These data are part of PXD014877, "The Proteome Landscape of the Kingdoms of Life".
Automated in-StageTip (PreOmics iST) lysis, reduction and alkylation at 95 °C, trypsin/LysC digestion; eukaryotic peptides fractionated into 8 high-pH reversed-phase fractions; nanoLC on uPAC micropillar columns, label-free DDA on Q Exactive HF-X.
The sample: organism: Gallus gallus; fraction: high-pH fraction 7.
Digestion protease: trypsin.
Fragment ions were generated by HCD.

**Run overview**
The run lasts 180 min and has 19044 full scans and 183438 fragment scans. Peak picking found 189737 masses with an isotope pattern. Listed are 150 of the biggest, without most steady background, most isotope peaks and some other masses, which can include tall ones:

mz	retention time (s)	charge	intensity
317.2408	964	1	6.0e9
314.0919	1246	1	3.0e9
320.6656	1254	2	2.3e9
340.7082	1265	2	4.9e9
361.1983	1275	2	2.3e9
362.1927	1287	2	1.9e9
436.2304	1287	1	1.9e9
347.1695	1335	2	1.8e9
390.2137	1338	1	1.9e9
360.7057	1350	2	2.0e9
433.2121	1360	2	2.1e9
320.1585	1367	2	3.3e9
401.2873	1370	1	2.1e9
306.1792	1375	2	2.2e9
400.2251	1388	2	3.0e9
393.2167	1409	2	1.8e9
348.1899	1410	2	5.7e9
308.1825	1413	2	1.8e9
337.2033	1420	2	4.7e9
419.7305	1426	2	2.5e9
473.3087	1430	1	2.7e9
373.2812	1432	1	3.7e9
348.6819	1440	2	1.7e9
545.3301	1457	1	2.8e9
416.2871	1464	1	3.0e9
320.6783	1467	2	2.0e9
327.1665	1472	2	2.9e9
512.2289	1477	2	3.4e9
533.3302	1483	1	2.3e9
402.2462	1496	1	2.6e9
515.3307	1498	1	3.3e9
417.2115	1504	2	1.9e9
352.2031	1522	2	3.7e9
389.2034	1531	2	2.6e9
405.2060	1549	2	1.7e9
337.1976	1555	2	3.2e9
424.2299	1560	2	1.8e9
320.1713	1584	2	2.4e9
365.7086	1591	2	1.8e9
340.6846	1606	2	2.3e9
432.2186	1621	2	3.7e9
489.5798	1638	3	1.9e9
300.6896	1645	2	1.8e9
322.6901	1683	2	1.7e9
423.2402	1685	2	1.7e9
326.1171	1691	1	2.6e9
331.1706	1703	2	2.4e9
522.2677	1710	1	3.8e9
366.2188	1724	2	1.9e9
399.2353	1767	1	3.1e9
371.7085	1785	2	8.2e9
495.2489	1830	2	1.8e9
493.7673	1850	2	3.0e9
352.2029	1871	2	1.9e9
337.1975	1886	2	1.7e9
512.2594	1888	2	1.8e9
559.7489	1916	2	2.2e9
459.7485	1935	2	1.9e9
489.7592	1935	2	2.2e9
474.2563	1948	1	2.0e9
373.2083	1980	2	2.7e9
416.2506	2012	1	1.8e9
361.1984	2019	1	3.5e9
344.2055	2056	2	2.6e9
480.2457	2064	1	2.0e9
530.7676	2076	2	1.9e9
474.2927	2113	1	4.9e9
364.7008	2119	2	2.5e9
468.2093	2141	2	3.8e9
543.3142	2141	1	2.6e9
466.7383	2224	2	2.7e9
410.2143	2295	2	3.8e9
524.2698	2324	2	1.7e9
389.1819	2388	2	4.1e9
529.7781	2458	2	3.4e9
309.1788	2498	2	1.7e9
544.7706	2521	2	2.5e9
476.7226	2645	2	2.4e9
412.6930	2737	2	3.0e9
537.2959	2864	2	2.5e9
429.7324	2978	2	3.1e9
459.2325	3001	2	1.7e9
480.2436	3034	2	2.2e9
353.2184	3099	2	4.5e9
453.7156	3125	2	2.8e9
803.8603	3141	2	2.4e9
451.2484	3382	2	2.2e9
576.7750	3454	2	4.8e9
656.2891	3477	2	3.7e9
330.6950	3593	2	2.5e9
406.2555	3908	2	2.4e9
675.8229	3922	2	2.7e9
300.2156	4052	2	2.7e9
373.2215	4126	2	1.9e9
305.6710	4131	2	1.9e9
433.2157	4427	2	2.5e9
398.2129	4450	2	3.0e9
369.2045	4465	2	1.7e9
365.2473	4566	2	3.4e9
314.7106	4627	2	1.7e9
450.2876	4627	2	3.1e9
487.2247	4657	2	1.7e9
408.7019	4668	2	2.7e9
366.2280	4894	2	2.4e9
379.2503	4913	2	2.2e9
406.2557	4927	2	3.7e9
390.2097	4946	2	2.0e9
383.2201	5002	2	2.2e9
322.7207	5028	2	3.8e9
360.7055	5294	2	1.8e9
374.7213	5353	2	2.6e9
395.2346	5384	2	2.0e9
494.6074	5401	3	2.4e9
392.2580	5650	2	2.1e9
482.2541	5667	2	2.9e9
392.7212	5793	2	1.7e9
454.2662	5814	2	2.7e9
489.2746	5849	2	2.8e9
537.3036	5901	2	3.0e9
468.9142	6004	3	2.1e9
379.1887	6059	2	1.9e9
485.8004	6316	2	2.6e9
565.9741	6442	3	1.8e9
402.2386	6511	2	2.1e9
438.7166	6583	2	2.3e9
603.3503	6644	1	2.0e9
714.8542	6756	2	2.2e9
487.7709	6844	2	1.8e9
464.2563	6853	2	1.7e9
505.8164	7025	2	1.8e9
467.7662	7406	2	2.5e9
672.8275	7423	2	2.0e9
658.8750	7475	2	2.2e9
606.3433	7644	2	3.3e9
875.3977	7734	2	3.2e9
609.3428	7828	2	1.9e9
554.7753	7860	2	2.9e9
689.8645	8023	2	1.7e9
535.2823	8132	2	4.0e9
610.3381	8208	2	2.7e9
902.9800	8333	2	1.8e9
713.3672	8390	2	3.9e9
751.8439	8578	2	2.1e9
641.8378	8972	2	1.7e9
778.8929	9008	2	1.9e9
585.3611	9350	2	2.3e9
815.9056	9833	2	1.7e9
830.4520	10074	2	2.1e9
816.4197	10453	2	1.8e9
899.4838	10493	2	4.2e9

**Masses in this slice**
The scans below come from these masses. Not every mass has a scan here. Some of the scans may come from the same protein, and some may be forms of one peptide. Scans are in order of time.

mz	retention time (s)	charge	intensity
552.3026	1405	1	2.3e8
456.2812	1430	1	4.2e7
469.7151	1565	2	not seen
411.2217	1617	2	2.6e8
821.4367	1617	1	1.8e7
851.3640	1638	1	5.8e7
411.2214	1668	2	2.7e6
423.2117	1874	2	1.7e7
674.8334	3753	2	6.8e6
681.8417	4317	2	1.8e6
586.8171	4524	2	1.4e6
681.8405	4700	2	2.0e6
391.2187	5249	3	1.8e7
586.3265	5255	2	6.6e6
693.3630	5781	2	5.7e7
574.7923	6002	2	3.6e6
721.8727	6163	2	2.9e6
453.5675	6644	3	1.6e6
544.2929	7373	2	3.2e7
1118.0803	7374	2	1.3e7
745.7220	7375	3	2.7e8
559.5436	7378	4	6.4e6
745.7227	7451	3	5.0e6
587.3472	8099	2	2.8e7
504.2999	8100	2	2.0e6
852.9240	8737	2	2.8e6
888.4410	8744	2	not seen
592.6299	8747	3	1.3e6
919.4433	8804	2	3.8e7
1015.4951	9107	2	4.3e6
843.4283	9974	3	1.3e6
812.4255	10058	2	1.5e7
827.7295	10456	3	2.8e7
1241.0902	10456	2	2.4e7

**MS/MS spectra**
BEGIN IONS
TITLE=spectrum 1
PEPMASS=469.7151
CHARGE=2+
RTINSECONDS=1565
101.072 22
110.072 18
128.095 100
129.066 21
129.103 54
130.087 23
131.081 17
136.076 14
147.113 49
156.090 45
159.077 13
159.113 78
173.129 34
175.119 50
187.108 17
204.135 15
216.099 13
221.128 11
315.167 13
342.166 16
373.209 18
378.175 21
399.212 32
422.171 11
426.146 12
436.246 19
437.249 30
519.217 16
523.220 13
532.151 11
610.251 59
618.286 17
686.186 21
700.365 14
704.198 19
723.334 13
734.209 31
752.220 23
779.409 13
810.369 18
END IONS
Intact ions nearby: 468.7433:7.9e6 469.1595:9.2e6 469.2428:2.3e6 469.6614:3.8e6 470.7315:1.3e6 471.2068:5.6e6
Annotation:
147.113: y1
422.171: y3
523.220: y4
610.251: y5
723.334: y6
810.369: y7
129.066: b2
216.099: b3
129.103: y1-H2O
130.087: y1-NH3
101.072: a2
ID: GASLSTC[+57.0215]DK, probability 99%
Source protein: Serine/threonine-protein phosphatase 6 regulatory ankyrin repeat subunit C (ANKRD52, Q5ZLC8)

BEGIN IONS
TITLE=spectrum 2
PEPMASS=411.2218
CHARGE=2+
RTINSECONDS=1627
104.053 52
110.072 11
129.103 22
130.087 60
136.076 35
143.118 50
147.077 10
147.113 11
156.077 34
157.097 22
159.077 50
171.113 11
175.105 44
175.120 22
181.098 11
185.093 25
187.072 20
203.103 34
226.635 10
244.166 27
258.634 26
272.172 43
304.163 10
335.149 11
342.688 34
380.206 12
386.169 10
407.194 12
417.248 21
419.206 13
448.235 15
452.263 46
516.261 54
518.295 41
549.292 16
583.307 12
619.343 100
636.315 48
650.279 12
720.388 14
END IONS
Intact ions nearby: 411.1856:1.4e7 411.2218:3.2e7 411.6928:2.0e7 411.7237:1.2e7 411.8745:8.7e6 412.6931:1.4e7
Annotation:
175.120: y1
304.163: y2
417.248: y3
518.295: y4
619.343: y5
720.388: y6
203.103: b2
185.093: b2-H2O
ID: TTTTLER, probability 98%
Source protein: Eukaryotic translation initiation factor 2 subunit 1 (EIF2S1, Q5ZLX2)

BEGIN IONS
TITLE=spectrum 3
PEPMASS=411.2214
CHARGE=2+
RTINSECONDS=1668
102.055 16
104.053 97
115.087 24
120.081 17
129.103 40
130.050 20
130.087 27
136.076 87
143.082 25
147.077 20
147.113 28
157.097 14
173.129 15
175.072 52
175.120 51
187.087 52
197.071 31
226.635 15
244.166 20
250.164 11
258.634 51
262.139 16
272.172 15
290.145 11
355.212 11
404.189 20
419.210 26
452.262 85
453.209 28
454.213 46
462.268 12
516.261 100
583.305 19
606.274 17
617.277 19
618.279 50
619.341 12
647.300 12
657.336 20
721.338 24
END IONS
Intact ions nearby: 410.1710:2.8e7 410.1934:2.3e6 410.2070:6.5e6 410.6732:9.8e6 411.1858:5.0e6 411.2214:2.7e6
Annotation:
175.120: y1
619.341: y5
102.055: Imm-E
ID: TTTTLER, probability 40%
Source protein: Eukaryotic translation initiation factor 2 subunit 1 (EIF2S1, Q5ZLX2), if the peptide is right

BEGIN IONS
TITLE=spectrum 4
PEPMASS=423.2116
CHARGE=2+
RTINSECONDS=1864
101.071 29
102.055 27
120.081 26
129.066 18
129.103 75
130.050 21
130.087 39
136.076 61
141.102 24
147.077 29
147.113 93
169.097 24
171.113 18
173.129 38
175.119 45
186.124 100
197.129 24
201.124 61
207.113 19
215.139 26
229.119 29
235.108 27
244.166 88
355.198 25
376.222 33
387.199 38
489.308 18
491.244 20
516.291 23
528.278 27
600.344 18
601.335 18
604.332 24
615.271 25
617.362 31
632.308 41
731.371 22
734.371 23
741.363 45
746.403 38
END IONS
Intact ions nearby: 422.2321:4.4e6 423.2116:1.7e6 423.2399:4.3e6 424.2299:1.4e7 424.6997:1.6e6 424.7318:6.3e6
Annotation:
147.113: y1
244.166: y2
632.308: y5
731.371: y6
129.103: y1-H2O
130.087: y1-NH3
355.198: y3-H2O
615.271: y5-NH3
186.124: a2
101.071: Imm-Q
102.055: Imm-E
ID: NVQMEPK, probability 98%
Source protein: Eukaryotic translation initiation factor 2 subunit 1 (EIF2S1, Q5ZLX2)

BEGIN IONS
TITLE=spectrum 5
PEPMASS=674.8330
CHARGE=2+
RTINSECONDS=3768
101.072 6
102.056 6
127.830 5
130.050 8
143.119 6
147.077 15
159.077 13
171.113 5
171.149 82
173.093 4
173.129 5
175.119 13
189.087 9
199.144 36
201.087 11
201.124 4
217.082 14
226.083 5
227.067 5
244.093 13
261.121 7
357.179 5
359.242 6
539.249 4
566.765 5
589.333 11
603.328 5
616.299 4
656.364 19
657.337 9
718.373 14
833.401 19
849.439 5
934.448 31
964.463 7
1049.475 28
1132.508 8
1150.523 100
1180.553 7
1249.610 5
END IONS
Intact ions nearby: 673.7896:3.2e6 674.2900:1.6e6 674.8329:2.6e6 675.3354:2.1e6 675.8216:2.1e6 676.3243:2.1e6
Annotation:
175.119: y1
359.242: y3
589.333: y5
718.373: y6
833.401: y7
934.448: y8
1049.475: y9
1150.523: y10
199.144: b2
1132.508: y10-H2O
566.765: y10-H2O++
616.299: y11-H2O++
171.149: a2
173.129: int(VT-CO)
189.087: int(TD-CO)
201.124: int(VT)
217.082: int(TD)
102.056: Imm-E
ID: VVTDTDETELAR, probability 99%
Source protein: Eukaryotic translation initiation factor 2 subunit 1 (EIF2S1, Q5ZLX2)

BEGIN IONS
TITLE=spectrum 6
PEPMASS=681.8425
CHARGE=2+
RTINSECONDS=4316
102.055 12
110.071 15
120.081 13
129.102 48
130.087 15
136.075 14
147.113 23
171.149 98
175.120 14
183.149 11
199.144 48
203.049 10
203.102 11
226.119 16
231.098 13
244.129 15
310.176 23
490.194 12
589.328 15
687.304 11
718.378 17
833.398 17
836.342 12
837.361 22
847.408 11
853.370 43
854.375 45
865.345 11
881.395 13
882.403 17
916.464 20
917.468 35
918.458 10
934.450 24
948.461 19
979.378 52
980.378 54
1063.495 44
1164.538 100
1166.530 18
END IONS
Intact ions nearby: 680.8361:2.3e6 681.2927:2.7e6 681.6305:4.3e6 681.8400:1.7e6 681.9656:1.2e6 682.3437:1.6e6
Annotation: nothing assigned
ID: unknown

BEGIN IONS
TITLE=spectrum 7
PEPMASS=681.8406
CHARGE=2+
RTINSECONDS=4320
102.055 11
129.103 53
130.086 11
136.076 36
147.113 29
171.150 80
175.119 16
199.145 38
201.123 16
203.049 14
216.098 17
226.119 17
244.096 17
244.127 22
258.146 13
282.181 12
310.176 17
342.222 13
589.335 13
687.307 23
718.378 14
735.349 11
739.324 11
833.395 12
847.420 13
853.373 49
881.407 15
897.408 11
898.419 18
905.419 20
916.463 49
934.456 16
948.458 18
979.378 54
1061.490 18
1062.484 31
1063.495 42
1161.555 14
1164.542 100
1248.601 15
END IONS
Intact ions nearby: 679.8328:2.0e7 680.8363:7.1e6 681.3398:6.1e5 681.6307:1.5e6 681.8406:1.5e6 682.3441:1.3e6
Annotation: nothing assigned
ID: no confident match

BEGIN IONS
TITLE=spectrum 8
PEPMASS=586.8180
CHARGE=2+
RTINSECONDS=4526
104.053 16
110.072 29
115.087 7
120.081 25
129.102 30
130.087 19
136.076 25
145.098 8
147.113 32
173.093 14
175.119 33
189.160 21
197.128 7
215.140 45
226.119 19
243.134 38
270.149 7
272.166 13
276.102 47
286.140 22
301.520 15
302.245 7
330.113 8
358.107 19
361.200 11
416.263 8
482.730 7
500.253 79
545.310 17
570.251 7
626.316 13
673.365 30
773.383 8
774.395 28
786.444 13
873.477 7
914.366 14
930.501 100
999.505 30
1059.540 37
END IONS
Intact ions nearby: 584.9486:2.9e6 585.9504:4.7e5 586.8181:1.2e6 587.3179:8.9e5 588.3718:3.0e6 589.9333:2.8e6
Annotation:
175.119: y1
416.263: y3
545.310: y4
673.365: y5
786.444: y6
873.477: y7
930.501: y8
1059.540: y9
243.134: b2
215.140: a2
ID: IEGSLQELQR, probability 99%
Source protein: Nucleolar protein 11 (NOL11, Q5ZL79)

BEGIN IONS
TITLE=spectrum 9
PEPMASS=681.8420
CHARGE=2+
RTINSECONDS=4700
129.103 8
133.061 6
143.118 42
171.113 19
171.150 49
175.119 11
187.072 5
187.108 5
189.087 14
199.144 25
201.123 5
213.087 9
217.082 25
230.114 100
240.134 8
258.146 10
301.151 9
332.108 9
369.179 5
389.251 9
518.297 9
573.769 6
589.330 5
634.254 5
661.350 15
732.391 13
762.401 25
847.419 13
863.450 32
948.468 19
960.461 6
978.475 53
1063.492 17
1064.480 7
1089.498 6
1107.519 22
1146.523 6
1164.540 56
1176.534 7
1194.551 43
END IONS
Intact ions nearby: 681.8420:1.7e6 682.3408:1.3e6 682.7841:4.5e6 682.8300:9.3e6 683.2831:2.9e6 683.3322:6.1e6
Compared with scan 5, the neutral mass is about 14.02 Da heavier. Shared peaks include that scan's b2, y1 and y5. Shifted by that mass: scan 5's y6 to 732.391, y7 to 847.419, y8 to 948.468, y9 to 1063.492, y10 to 1164.540.
Annotation:
175.119: y1
589.330: y5
732.391: y6
847.419: y7
948.468: y8
1063.492: y9
1164.540: y10
199.144: b2
1146.523: y10-H2O
573.769: y10-H2O++
171.150: a2
332.108: int(DTD)
ID: VVTDTDE[+14.0157]TELAR, probability 85%
Source protein: Eukaryotic translation initiation factor 2 subunit 1 (EIF2S1, Q5ZLX2)

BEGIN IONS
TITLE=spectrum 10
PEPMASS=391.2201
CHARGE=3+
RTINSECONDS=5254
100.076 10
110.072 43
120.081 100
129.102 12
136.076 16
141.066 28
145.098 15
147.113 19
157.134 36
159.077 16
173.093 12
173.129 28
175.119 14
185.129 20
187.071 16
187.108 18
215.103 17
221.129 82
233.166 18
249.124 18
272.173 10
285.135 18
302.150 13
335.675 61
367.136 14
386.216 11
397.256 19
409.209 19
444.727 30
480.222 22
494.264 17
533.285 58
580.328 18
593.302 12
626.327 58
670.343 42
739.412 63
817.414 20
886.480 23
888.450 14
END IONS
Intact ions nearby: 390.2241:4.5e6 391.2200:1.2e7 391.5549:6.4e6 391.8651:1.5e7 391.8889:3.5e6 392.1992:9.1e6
Annotation:
147.113: y1
397.256: y3
626.327: y5
739.412: y6
886.480: y7
494.264: y8++
185.129: b2
129.102: y1-H2O
157.134: a2
367.136: int(NDH)
480.222: int(INDH)
110.072: Imm-H
120.081: Imm-F
ID: IATFINDHIK, probability 99%
Source protein: S-formylglutathione hydrolase (ESD, A0A8V0XAV4)

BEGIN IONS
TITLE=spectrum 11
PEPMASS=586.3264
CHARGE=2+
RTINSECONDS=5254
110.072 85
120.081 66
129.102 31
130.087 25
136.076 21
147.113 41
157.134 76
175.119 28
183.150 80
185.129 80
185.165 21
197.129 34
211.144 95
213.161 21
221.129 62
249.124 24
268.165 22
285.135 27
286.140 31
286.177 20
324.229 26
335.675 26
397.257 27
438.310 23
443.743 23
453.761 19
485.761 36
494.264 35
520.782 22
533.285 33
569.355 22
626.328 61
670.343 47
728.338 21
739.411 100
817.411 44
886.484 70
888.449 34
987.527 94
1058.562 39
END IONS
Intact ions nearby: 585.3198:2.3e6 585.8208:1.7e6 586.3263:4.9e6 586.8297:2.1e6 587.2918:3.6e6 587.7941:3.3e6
Same neutral mass as scan 10, at another charge and at about the same time. Recurring here: scan 10's b2, y1, y3, y5, y6, y7 and y8++.
Annotation:
147.113: y1
397.257: y3
626.328: y5
739.411: y6
886.484: y7
443.743: y7++
987.527: y8
494.264: y8++
1058.562: y9
185.129: b2
286.177: b3
129.102: y1-H2O
130.087: y1-NH3
520.782: y9-H2O++
268.165: b3-H2O
157.134: a2
221.129: int(TF-CO)
249.124: int(TF)
110.072: Imm-H
120.081: Imm-F
ID: IATFINDHIK, probability 99%
Source protein: S-formylglutathione hydrolase (ESD, A0A8V0XAV4)

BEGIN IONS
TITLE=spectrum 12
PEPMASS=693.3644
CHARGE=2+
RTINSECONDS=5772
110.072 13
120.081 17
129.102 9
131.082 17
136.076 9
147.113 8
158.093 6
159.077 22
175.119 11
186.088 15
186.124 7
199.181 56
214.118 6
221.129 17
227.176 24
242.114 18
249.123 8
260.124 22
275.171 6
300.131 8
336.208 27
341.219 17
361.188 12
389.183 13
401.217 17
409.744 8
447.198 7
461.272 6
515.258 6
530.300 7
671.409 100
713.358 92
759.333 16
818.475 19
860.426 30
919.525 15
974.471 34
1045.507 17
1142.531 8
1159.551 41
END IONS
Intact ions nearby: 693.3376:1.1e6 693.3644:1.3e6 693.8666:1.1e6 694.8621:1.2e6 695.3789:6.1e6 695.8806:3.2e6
Annotation:
175.119: y1
401.217: y3
515.258: y4
713.358: y6
860.426: y7
974.471: y8
1045.507: y9
1159.551: y10
227.176: b2
341.219: b3
158.093: y1-NH3
1142.531: y10-NH3
199.181: a2
186.088: int(NA)
300.131: int(NAN)
447.198: int(NANF)
120.081: Imm-F
ID: LINANFPTNPER, probability 99%
Source protein: S-formylglutathione hydrolase (ESD, A0A8V0XAV4)

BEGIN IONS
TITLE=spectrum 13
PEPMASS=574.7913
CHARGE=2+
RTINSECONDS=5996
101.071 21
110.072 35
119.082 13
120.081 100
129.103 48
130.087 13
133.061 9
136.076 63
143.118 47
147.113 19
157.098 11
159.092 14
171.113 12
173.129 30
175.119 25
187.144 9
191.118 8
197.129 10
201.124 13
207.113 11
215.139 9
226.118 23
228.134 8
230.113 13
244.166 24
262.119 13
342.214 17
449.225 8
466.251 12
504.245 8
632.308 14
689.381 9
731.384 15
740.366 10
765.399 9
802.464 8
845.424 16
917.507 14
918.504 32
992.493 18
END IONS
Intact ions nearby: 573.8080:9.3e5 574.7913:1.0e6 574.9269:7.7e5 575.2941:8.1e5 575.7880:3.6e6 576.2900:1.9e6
Against scan 4, this peptide measures about 303.16 Da heavier. The peaks in common include scan 4's y1, y2, y5 and y6.
Annotation:
147.113: y1
244.166: y2
504.245: y4
632.308: y5
731.384: y6
845.424: y7
992.493: y8
157.098: b2
130.087: y1-NH3
129.103: a2
101.071: Imm-Q
120.081: Imm-F
ID: GVFNVQMEPK, probability 99%
Source protein: Eukaryotic translation initiation factor 2 subunit 1 (EIF2S1, Q5ZLX2)

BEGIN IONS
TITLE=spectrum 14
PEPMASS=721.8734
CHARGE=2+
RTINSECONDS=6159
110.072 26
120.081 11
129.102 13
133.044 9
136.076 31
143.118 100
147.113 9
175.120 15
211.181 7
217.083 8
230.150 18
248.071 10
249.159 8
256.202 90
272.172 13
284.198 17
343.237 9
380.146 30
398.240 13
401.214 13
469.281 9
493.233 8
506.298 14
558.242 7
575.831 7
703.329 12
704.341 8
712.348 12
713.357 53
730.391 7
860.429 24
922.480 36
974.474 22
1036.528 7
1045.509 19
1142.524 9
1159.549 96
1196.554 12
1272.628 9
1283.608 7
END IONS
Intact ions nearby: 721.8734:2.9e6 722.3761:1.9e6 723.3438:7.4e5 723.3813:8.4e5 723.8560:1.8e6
Relative to scan 12, the neutral mass is about 57.02 Da heavier. Recurring here: scan 12's y1, y3, y6, y7, y8, y9 and y10. Moved by the same mass: that scan's b2 to 284.198, b3 to 398.240.
Annotation:
175.120: y1
401.214: y3
713.357: y6
860.429: y7
974.474: y8
1045.509: y9
1159.549: y10
1272.628: y11
284.198: b2
398.240: b3
469.281: b4
730.391: b6
1142.524: y10-NH3
143.118: a1
256.202: a2
120.081: Imm-F
ID: [+57.0215]-LINANFPTNPER, probability 75%
Source protein: S-formylglutathione hydrolase (ESD, A0A8V0XAV4), if the peptide is right

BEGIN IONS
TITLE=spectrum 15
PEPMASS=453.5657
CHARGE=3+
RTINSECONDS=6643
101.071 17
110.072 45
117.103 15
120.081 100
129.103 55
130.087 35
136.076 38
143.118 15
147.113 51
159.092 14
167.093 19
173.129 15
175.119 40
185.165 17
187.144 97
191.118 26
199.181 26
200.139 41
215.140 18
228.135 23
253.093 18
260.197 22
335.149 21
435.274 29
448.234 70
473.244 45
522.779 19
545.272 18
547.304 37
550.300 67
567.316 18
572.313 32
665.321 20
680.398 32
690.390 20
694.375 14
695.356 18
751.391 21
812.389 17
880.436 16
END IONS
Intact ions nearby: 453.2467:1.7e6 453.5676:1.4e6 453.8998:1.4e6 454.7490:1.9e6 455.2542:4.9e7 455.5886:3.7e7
Annotation:
175.119: y1
335.149: y2
448.234: y3
547.304: y4
694.375: y5
880.436: y7
665.321: b6
812.389: b7
199.181: a2
110.072: Imm-H
120.081: Imm-F
ID: LLDHDAFVLC[+57.0215]R, probability 99%
Source protein: Serine/threonine-protein phosphatase 6 regulatory ankyrin repeat subunit C (ANKRD52, Q5ZLC8)

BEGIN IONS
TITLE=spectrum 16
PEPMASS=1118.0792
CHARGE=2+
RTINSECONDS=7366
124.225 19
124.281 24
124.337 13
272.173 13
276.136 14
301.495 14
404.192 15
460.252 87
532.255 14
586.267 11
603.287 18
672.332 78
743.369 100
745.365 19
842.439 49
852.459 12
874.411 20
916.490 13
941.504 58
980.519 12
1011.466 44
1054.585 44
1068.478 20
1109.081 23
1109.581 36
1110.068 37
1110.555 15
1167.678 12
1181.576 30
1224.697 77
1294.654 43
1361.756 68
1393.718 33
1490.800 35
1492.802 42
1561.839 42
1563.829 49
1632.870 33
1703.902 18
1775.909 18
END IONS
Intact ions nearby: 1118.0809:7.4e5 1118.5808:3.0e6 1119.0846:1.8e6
Annotation:
272.173: y2
460.252: y4
672.332: y6
743.369: y7
842.439: y8
941.504: y9
1054.585: y10
1167.678: y11
1224.697: y12
1361.756: y13
1490.800: y14
1561.839: y15
1632.870: y16
1703.902: y17
852.459: y17++
916.490: y18++
980.519: y19++
276.136: b3
404.192: b4
532.255: b5
603.287: b6
745.365: b8
874.411: b9
1011.466: b10
1068.478: b11
1181.576: b12
1294.654: b13
1393.718: b14
1492.802: b15
1563.829: b16
1775.909: b18
586.267: b6-NH3
1109.081: precursor-H2O++
1109.581: precursor-H2O++ M+1
ID: AGFQQAAAEHGLIVVAPDTSPR, probability 99%
Source protein: S-formylglutathione hydrolase (ESD, A0A8V0XAV4)

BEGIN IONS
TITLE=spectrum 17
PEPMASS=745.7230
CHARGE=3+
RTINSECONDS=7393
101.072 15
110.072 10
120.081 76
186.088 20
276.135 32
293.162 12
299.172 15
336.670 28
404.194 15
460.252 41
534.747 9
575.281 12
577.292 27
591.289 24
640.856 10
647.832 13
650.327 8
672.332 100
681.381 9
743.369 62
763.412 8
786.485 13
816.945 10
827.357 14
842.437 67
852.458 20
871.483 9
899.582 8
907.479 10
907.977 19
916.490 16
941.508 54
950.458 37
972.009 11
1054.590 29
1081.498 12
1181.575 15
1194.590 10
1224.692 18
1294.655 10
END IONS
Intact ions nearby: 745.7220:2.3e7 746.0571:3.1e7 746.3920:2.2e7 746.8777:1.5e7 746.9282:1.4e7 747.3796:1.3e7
The same neutral mass as scan 16, at another charge and at about the same time. Recurring here: scan 16's y6, y7, y8, y9, y10, y12, y17++ and y18++.
Annotation:
460.252: y4
575.281: y5
672.332: y6
336.670: y6++
743.369: y7
842.437: y8
941.508: y9
1054.590: y10
1224.692: y12
681.381: y13++
816.945: y16++
852.458: y17++
916.490: y18++
276.135: b3
404.194: b4
534.747: b11++
1181.575: b12
591.289: b12++
1294.655: b13
647.832: b13++
907.479: y18-H2O++
907.977: y18-NH3++
972.009: y19-NH3++
101.072: a2
110.072: Imm-H
120.081: Imm-F
ID: AGFQQAAAEHGLIVVAPDTSPR, probability 99%
Source protein: S-formylglutathione hydrolase (ESD, A0A8V0XAV4)

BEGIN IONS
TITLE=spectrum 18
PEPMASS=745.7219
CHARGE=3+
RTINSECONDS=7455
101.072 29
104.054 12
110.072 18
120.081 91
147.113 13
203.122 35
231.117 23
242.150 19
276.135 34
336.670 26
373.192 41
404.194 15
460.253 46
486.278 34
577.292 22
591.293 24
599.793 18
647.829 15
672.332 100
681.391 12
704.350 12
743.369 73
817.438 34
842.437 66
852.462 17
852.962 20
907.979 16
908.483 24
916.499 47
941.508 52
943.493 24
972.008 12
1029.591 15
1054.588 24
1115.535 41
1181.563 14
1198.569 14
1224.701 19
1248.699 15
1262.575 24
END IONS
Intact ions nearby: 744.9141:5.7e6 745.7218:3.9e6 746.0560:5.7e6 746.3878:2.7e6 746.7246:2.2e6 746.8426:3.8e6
Same neutral mass as scan 16, at another charge. Shared peaks include that scan's y6, y7, y8, y9, y10, y12, y17++ and y18++.
Annotation:
460.253: y4
672.332: y6
336.670: y6++
743.369: y7
842.437: y8
941.508: y9
1054.588: y10
1224.701: y12
681.391: y13++
852.462: y17++
916.499: y18++
276.135: b3
404.194: b4
1181.563: b12
591.293: b12++
647.829: b13++
907.979: y18-NH3++
972.008: y19-NH3++
101.072: a2
110.072: Imm-H
120.081: Imm-F
852.962: y17++ M+1
908.483: y18-NH3++ M+1
ID: AGFQQAAAEHGLIVVAPDTSPR, probability 99%
Source protein: S-formylglutathione hydrolase (ESD, A0A8V0XAV4)

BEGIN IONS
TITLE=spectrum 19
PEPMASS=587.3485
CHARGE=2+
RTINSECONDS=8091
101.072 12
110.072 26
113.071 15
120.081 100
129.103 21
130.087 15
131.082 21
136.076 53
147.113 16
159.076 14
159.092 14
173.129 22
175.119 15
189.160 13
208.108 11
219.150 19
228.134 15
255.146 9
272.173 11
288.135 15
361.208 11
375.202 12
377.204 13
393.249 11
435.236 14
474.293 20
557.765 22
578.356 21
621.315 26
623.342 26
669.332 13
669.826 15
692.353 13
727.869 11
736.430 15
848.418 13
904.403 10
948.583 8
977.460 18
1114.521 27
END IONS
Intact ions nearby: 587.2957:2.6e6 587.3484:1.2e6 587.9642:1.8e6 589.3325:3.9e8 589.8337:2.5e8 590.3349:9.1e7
Annotation:
147.113: y1
377.204: y3
623.342: y5
736.430: y6
948.583: y8
129.103: y1-H2O
130.087: y1-NH3
208.108: b2-H2O
101.072: a1
120.081: Imm-F
ID: QPVLIFVTEK, probability 99%
Source protein: Nucleolar protein 11 (NOL11, Q5ZL79)

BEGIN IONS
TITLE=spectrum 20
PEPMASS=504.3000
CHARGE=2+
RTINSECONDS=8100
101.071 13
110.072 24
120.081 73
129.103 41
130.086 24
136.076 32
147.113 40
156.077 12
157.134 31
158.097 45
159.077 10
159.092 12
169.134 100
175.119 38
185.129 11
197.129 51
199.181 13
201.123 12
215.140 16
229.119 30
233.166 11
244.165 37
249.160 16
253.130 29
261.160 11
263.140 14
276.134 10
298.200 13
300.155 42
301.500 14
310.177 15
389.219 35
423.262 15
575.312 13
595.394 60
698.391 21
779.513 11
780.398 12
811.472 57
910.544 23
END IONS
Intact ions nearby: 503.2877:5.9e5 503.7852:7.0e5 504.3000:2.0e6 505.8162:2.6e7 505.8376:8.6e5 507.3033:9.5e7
Annotation:
147.113: y1
310.177: y2
423.262: y3
698.391: y5
811.472: y6
910.544: y7
197.129: b2
129.103: y1-H2O
130.086: y1-NH3
169.134: a2
233.166: int(LF-CO)
261.160: int(LF)
276.134: int(FQ)
389.219: int(LFQ)
101.071: Imm-Q
120.081: Imm-F
136.076: Imm-Y
ID: PVLFQLYK, probability 99%
Source protein: General transcription factor IIH subunit 1 (GTF2H1, P32780, Homo sapiens)

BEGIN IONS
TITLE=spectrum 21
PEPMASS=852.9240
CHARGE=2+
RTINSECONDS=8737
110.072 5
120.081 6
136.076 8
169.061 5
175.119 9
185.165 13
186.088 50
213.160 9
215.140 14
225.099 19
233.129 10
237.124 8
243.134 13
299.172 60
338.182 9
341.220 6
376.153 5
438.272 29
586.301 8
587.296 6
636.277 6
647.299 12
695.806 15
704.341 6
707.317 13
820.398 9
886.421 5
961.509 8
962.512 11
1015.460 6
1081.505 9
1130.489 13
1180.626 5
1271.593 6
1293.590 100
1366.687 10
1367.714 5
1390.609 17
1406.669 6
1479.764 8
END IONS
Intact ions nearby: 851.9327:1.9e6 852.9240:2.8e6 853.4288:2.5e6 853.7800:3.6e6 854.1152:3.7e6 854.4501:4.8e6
Annotation:
175.119: y1
636.277: y5
707.317: y6
820.398: y7
1081.505: y9
1293.590: y11
647.299: y11++
1406.669: y12
186.088: b2
299.172: b3
169.061: b2-NH3
120.081: Imm-F
ID: GQLLPDNFIAAC[+57.0215]TER, probability 99%
Source protein: S-formylglutathione hydrolase (ESD, A0A8V0XAV4)

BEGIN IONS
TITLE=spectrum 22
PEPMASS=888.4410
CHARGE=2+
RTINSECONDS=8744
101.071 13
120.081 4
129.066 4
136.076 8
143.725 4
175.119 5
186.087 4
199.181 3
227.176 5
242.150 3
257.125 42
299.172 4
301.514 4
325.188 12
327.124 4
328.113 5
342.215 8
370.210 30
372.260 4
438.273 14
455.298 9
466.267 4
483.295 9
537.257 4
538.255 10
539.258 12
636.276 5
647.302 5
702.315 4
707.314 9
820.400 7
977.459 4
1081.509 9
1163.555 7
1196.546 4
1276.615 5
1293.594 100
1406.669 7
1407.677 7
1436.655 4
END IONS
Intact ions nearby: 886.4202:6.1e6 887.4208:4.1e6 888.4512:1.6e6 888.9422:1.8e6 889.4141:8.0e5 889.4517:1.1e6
Against scan 21, the neutral mass is about 71.03 Da heavier. The peaks in common include that scan's y1, y5, y6, y7, y9, y11, y11++ and y12. Moved by the same mass: that scan's b2 to 257.125 (b3 here), b3 to 370.210 (b4 here).
Annotation:
175.119: y1
636.276: y5
707.314: y6
820.400: y7
1081.509: y9
1196.546: y10
1293.594: y11
647.302: y11++
1406.669: y12
129.066: b2
257.125: b3
370.210: b4
483.295: b5
466.267: b5-NH3
101.071: a2
342.215: a4
455.298: a5
186.087: int(GQ)
199.181: int(LL-CO)
227.176: int(LL)
242.150: int(QL)
299.172: int(GQL)
120.081: Imm-F
1407.677: y12 M+1
ID: AGQLLPDNFIAAC[+57.0215]TER, probability 99%
Source protein: S-formylglutathione hydrolase (ESD, A0A8V0XAV4)

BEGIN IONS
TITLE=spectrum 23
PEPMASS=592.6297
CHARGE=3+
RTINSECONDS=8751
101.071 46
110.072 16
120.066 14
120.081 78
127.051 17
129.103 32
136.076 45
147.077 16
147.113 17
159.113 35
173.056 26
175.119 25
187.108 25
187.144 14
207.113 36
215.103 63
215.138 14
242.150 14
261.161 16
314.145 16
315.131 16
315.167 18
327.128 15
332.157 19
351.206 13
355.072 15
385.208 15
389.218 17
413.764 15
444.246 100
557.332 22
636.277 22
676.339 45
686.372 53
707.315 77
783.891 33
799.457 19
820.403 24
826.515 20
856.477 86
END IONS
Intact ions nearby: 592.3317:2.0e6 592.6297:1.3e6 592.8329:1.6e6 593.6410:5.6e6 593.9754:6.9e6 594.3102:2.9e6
Same neutral mass as scan 22, at another charge and at about the same time. Shared peaks include that scan's y1, y5, y6 and y7.
Annotation:
175.119: y1
636.277: y5
707.315: y6
820.403: y7
101.071: a2
327.128: int(PDN)
120.081: Imm-F
ID: AGQLLPDNFIAAC[+57.0215]TER, probability 80%
Source protein: S-formylglutathione hydrolase (ESD, A0A8V0XAV4), if the peptide is right

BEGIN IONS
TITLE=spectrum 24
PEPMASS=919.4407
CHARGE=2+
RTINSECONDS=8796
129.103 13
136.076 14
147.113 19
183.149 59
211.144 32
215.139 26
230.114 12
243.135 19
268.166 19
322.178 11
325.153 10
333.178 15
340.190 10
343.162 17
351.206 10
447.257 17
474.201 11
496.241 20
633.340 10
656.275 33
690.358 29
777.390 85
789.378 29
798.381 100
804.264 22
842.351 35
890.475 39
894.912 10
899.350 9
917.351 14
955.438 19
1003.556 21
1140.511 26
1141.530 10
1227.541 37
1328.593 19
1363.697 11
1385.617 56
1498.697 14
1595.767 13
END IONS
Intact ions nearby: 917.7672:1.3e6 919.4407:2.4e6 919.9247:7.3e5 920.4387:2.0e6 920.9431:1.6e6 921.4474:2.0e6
Annotation:
147.113: y1
333.178: y3
496.241: y4
656.275: y5
842.351: y6
955.438: y7
1140.511: y9
1227.541: y10
1328.593: y11
1385.617: y12
1498.697: y13
1595.767: y14
798.381: y14++
243.135: b2
340.190: b3
129.103: y1-H2O
789.378: y14-H2O++
322.178: b3-H2O
215.139: a2
183.149: int(LP-CO)
211.144: int(LP)
268.166: int(PLG)
136.076: Imm-Y
ID: ELPLGTSGQLWC[+57.0215]YGEK, probability 99%
Source protein: Nucleolar protein 11 (NOL11, Q5ZL79)

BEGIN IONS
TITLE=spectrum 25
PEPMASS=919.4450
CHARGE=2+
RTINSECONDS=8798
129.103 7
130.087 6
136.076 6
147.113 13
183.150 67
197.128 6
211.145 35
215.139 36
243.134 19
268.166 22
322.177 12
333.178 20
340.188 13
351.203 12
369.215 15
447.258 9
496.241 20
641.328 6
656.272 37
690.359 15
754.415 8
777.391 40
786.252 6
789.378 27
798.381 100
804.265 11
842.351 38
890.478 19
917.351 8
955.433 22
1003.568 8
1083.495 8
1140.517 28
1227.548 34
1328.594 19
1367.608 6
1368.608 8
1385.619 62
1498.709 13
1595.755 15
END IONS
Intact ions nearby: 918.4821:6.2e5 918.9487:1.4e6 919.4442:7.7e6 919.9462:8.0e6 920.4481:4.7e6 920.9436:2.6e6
The same precursor as scan 24 and at about the same time. The peaks in common include scan 24's y7, y9, y10, y11, y12, y13, y14 and y14++.
Annotation:
147.113: y1
333.178: y3
496.241: y4
656.272: y5
842.351: y6
955.433: y7
1083.495: y8
1140.517: y9
1227.548: y10
1328.594: y11
1385.619: y12
1498.709: y13
1595.755: y14
798.381: y14++
243.134: b2
340.188: b3
129.103: y1-H2O
130.087: y1-NH3
1367.608: y12-H2O
789.378: y14-H2O++
322.177: b3-H2O
215.139: a2
183.150: int(LP-CO)
211.145: int(LP)
268.166: int(PLG)
369.215: int(PLGT)
136.076: Imm-Y
1368.608: y12-H2O M+1
ID: ELPLGTSGQLWC[+57.0215]YGEK, probability 99%
Source protein: Nucleolar protein 11 (NOL11, Q5ZL79)

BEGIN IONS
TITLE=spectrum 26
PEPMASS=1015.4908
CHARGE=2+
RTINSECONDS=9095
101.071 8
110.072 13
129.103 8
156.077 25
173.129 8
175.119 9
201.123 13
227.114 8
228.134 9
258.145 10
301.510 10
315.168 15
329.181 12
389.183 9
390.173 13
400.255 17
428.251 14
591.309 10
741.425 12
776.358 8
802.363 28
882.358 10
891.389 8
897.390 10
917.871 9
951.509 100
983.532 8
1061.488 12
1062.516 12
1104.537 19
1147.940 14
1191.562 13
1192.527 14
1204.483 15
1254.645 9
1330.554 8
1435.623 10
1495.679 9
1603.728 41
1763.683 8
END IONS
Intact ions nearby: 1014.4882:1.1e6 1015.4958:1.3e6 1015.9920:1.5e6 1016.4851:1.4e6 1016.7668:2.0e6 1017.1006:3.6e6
Annotation: nothing assigned
ID: none found

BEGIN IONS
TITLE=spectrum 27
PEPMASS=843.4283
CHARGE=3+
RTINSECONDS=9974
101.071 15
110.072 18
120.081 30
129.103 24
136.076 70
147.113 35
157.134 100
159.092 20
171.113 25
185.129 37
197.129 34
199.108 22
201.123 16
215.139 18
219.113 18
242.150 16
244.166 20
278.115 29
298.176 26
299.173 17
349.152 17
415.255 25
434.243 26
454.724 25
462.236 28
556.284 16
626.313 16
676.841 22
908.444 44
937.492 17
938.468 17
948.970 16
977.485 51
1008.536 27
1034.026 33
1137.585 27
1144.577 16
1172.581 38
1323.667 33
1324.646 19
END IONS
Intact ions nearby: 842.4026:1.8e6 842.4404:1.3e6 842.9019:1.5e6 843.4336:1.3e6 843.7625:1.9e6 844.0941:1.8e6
Annotation:
147.113: y1
244.166: y4++
937.492: y8
1008.536: y9
1137.585: y10
1323.667: y11
948.970: y16++
977.485: y17++
1034.026: y18++
1172.581: y21++
185.129: b2
242.150: b3
299.173: b4
462.236: b5
129.103: y1-H2O
157.134: a2
434.243: a5
171.113: int(LG)
278.115: int(GGY)
101.071: Imm-Q
136.076: Imm-Y
159.092: Imm-W
ID: ALGGYLGSDVSK[+57.0215]WEAYDATQLVK, probability 65%
Source protein: S-formylglutathione hydrolase (ESD, A0A8V0XAV4), if the peptide is right

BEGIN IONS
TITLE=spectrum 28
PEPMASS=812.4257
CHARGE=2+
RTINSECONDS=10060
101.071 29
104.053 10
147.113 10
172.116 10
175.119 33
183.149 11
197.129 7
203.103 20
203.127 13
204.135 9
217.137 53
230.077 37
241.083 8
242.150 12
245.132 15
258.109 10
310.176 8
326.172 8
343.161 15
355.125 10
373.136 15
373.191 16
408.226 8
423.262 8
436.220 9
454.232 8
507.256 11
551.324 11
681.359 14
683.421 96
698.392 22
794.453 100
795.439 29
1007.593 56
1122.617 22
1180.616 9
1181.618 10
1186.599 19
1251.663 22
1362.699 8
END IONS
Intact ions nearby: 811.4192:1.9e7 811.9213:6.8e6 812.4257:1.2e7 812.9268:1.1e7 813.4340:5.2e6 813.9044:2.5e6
Relative to scan 20, the neutral mass is about 616.25 Da heavier. The peaks in common include scan 20's y1, y2, y3 and y5.
Annotation:
147.113: y1
310.176: y2
423.262: y3
551.324: y4
698.392: y5
1007.593: y8
1122.617: y9
1251.663: y10
245.132: b2
373.191: b3
681.359: y5-NH3
794.453: y6-NH3
1362.699: y11-NH3
217.137: a2
197.129: int(PV)
242.150: int(LQ)
258.109: int(QE)
355.125: int(QED-H2O)
373.136: int(QED)
101.071: Imm-Q
104.053: Imm-M
ID: MLQEDPVLFQLYK, probability 99%
Source protein: General transcription factor IIH subunit 1 (GTF2H1, P32780, Homo sapiens)

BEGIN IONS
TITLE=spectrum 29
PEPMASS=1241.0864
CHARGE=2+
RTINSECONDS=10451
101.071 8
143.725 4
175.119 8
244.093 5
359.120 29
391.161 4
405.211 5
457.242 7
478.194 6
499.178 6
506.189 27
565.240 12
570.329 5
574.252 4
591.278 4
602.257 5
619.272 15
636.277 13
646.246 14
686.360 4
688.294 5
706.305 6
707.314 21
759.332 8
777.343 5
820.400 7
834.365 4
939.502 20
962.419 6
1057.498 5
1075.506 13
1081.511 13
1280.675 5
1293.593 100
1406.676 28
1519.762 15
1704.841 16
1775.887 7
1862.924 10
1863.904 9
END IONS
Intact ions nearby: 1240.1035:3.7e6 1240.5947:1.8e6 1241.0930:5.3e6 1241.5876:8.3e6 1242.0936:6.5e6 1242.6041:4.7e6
Against scan 22, the neutral mass is about 705.29 Da heavier. Shared peaks include that scan's y1, y5, y6, y7, y9, y11 and y12. Moved by the same mass: scan 22's b2 to 834.365 (b8 here), b3 to 962.419 (b9 here), b4 to 1075.506 (b10 here).
Annotation:
175.119: y1
405.211: y3
565.240: y4
636.277: y5
707.314: y6
820.400: y7
1081.511: y9
1293.593: y11
1406.676: y12
1519.762: y13
1704.841: y15
1775.887: y16
1862.924: y17
359.120: b3
506.189: b4
619.272: b5
706.305: b6
777.343: b7
834.365: b8
962.419: b9
1075.506: b10
688.294: b6-H2O
759.332: b7-H2O
1057.498: b10-H2O
478.194: a4
591.278: a5
244.093: int(DQ)
391.161: int(DQF)
101.071: Imm-Q
ID: DDQFLSAGQLLPDNFIAAC[+57.0215]TER, probability 99%
Source protein: S-formylglutathione hydrolase (ESD, A0A8V0XAV4)

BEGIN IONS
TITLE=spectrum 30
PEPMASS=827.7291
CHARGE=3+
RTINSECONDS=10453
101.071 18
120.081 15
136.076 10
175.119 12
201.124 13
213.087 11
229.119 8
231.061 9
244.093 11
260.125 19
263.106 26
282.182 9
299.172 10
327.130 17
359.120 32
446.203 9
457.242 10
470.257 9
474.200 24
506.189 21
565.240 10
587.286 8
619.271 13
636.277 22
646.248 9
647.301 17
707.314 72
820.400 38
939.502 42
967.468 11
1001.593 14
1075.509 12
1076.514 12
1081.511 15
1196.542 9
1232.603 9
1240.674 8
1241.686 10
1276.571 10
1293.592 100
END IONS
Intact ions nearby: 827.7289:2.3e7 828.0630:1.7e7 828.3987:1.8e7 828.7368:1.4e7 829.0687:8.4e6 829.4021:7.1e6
The same neutral mass as scan 29, at another charge and at about the same time. Recurring here: scan 29's b10, y1, y4, y5, y6, y7, y9 and y11.
Annotation:
175.119: y1
565.240: y4
636.277: y5
707.314: y6
820.400: y7
967.468: y8
1081.511: y9
1196.542: y10
1293.592: y11
647.301: y11++
231.061: b2
359.120: b3
506.189: b4
619.271: b5
1075.509: b10
1276.571: y11-NH3
201.124: int(LS)
213.087: int(PD)
244.093: int(DQ)
299.172: int(GQL)
327.130: int(PDN)
474.200: int(PDNF)
587.286: int(PDNFI)
101.071: Imm-Q
120.081: Imm-F
1076.514: b10 M+1
ID: DDQFLSAGQLLPDNFIAAC[+57.0215]TER, probability 99%
Source protein: S-formylglutathione hydrolase (ESD, A0A8V0XAV4)

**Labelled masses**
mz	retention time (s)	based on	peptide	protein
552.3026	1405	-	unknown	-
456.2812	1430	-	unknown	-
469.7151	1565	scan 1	GASLSTC[+57.0215]DK	ANKRD52
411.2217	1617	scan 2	TTTTLER	EIF2S1
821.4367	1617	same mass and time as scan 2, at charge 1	TTTTLER	EIF2S1
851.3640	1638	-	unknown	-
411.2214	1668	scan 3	TTTTLER (only a guess)	EIF2S1, if the peptide is right
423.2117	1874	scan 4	NVQMEPK	EIF2S1
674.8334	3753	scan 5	VVTDTDETELAR	EIF2S1
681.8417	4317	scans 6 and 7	unknown	-
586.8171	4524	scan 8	IEGSLQELQR	NOL11
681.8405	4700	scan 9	VVTDTDE[+14.0157]TELAR	EIF2S1
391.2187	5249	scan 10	IATFINDHIK	ESD
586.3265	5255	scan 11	IATFINDHIK	ESD
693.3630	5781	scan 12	LINANFPTNPER	ESD
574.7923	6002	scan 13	GVFNVQMEPK	EIF2S1
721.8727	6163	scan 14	[+57.0215]-LINANFPTNPER (uncertain)	ESD, if the peptide is right
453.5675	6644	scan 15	LLDHDAFVLC[+57.0215]R	ANKRD52
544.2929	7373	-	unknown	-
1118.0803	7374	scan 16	AGFQQAAAEHGLIVVAPDTSPR	ESD
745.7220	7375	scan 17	AGFQQAAAEHGLIVVAPDTSPR	ESD
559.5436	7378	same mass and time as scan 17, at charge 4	AGFQQAAAEHGLIVVAPDTSPR	ESD
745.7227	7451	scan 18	AGFQQAAAEHGLIVVAPDTSPR	ESD
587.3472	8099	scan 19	QPVLIFVTEK	NOL11
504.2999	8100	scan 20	PVLFQLYK	GTF2H1
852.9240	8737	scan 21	GQLLPDNFIAAC[+57.0215]TER	ESD
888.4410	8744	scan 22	AGQLLPDNFIAAC[+57.0215]TER	ESD
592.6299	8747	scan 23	AGQLLPDNFIAAC[+57.0215]TER (uncertain)	ESD, if the peptide is right
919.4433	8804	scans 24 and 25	ELPLGTSGQLWC[+57.0215]YGEK	NOL11
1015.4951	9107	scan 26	unknown	-
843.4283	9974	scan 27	ALGGYLGSDVSK[+57.0215]WEAYDATQLVK (uncertain)	ESD, if the peptide is right
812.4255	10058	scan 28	MLQEDPVLFQLYK	GTF2H1
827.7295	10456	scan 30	DDQFLSAGQLLPDNFIAAC[+57.0215]TER	ESD
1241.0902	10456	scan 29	DDQFLSAGQLLPDNFIAAC[+57.0215]TER	ESD

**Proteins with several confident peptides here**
- Scans 1 and 15: 2 peptides of Serine/threonine-protein phosphatase 6 regulatory ankyrin repeat subunit C (ANKRD52, Q5ZLC8). These scans cover residues 163-171 and 739-749 of its 1073 residues.
- Scans 2, 4, 5, 9 and 13: 4 peptides of Eukaryotic translation initiation factor 2 subunit 1 (EIF2S1, Q5ZLX2). These scans cover residues 238-244 and 267-288 of its 315 residues. Scan 3 may belong here too.
- Scans 8, 19, 24 and 25: 3 peptides of Nucleolar protein 11 (NOL11, Q5ZL79). These scans cover residues 166-175, 305-320 and 696-705 of its 723 residues.
- Scans 10, 11, 12, 16, 17, 18, 21, 22, 29 and 30: 6 peptides of S-formylglutathione hydrolase (ESD, A0A8V0XAV4). These scans cover residues 65-86, 131-142, 212-233 and 252-261 of its 269 residues. Scans 14, 23 and 27 may belong here too.
- Scans 20 and 28: 2 peptides of General transcription factor IIH subunit 1 (GTF2H1, P32780, Homo sapiens). These scans cover residues 117-129 of its 548 residues.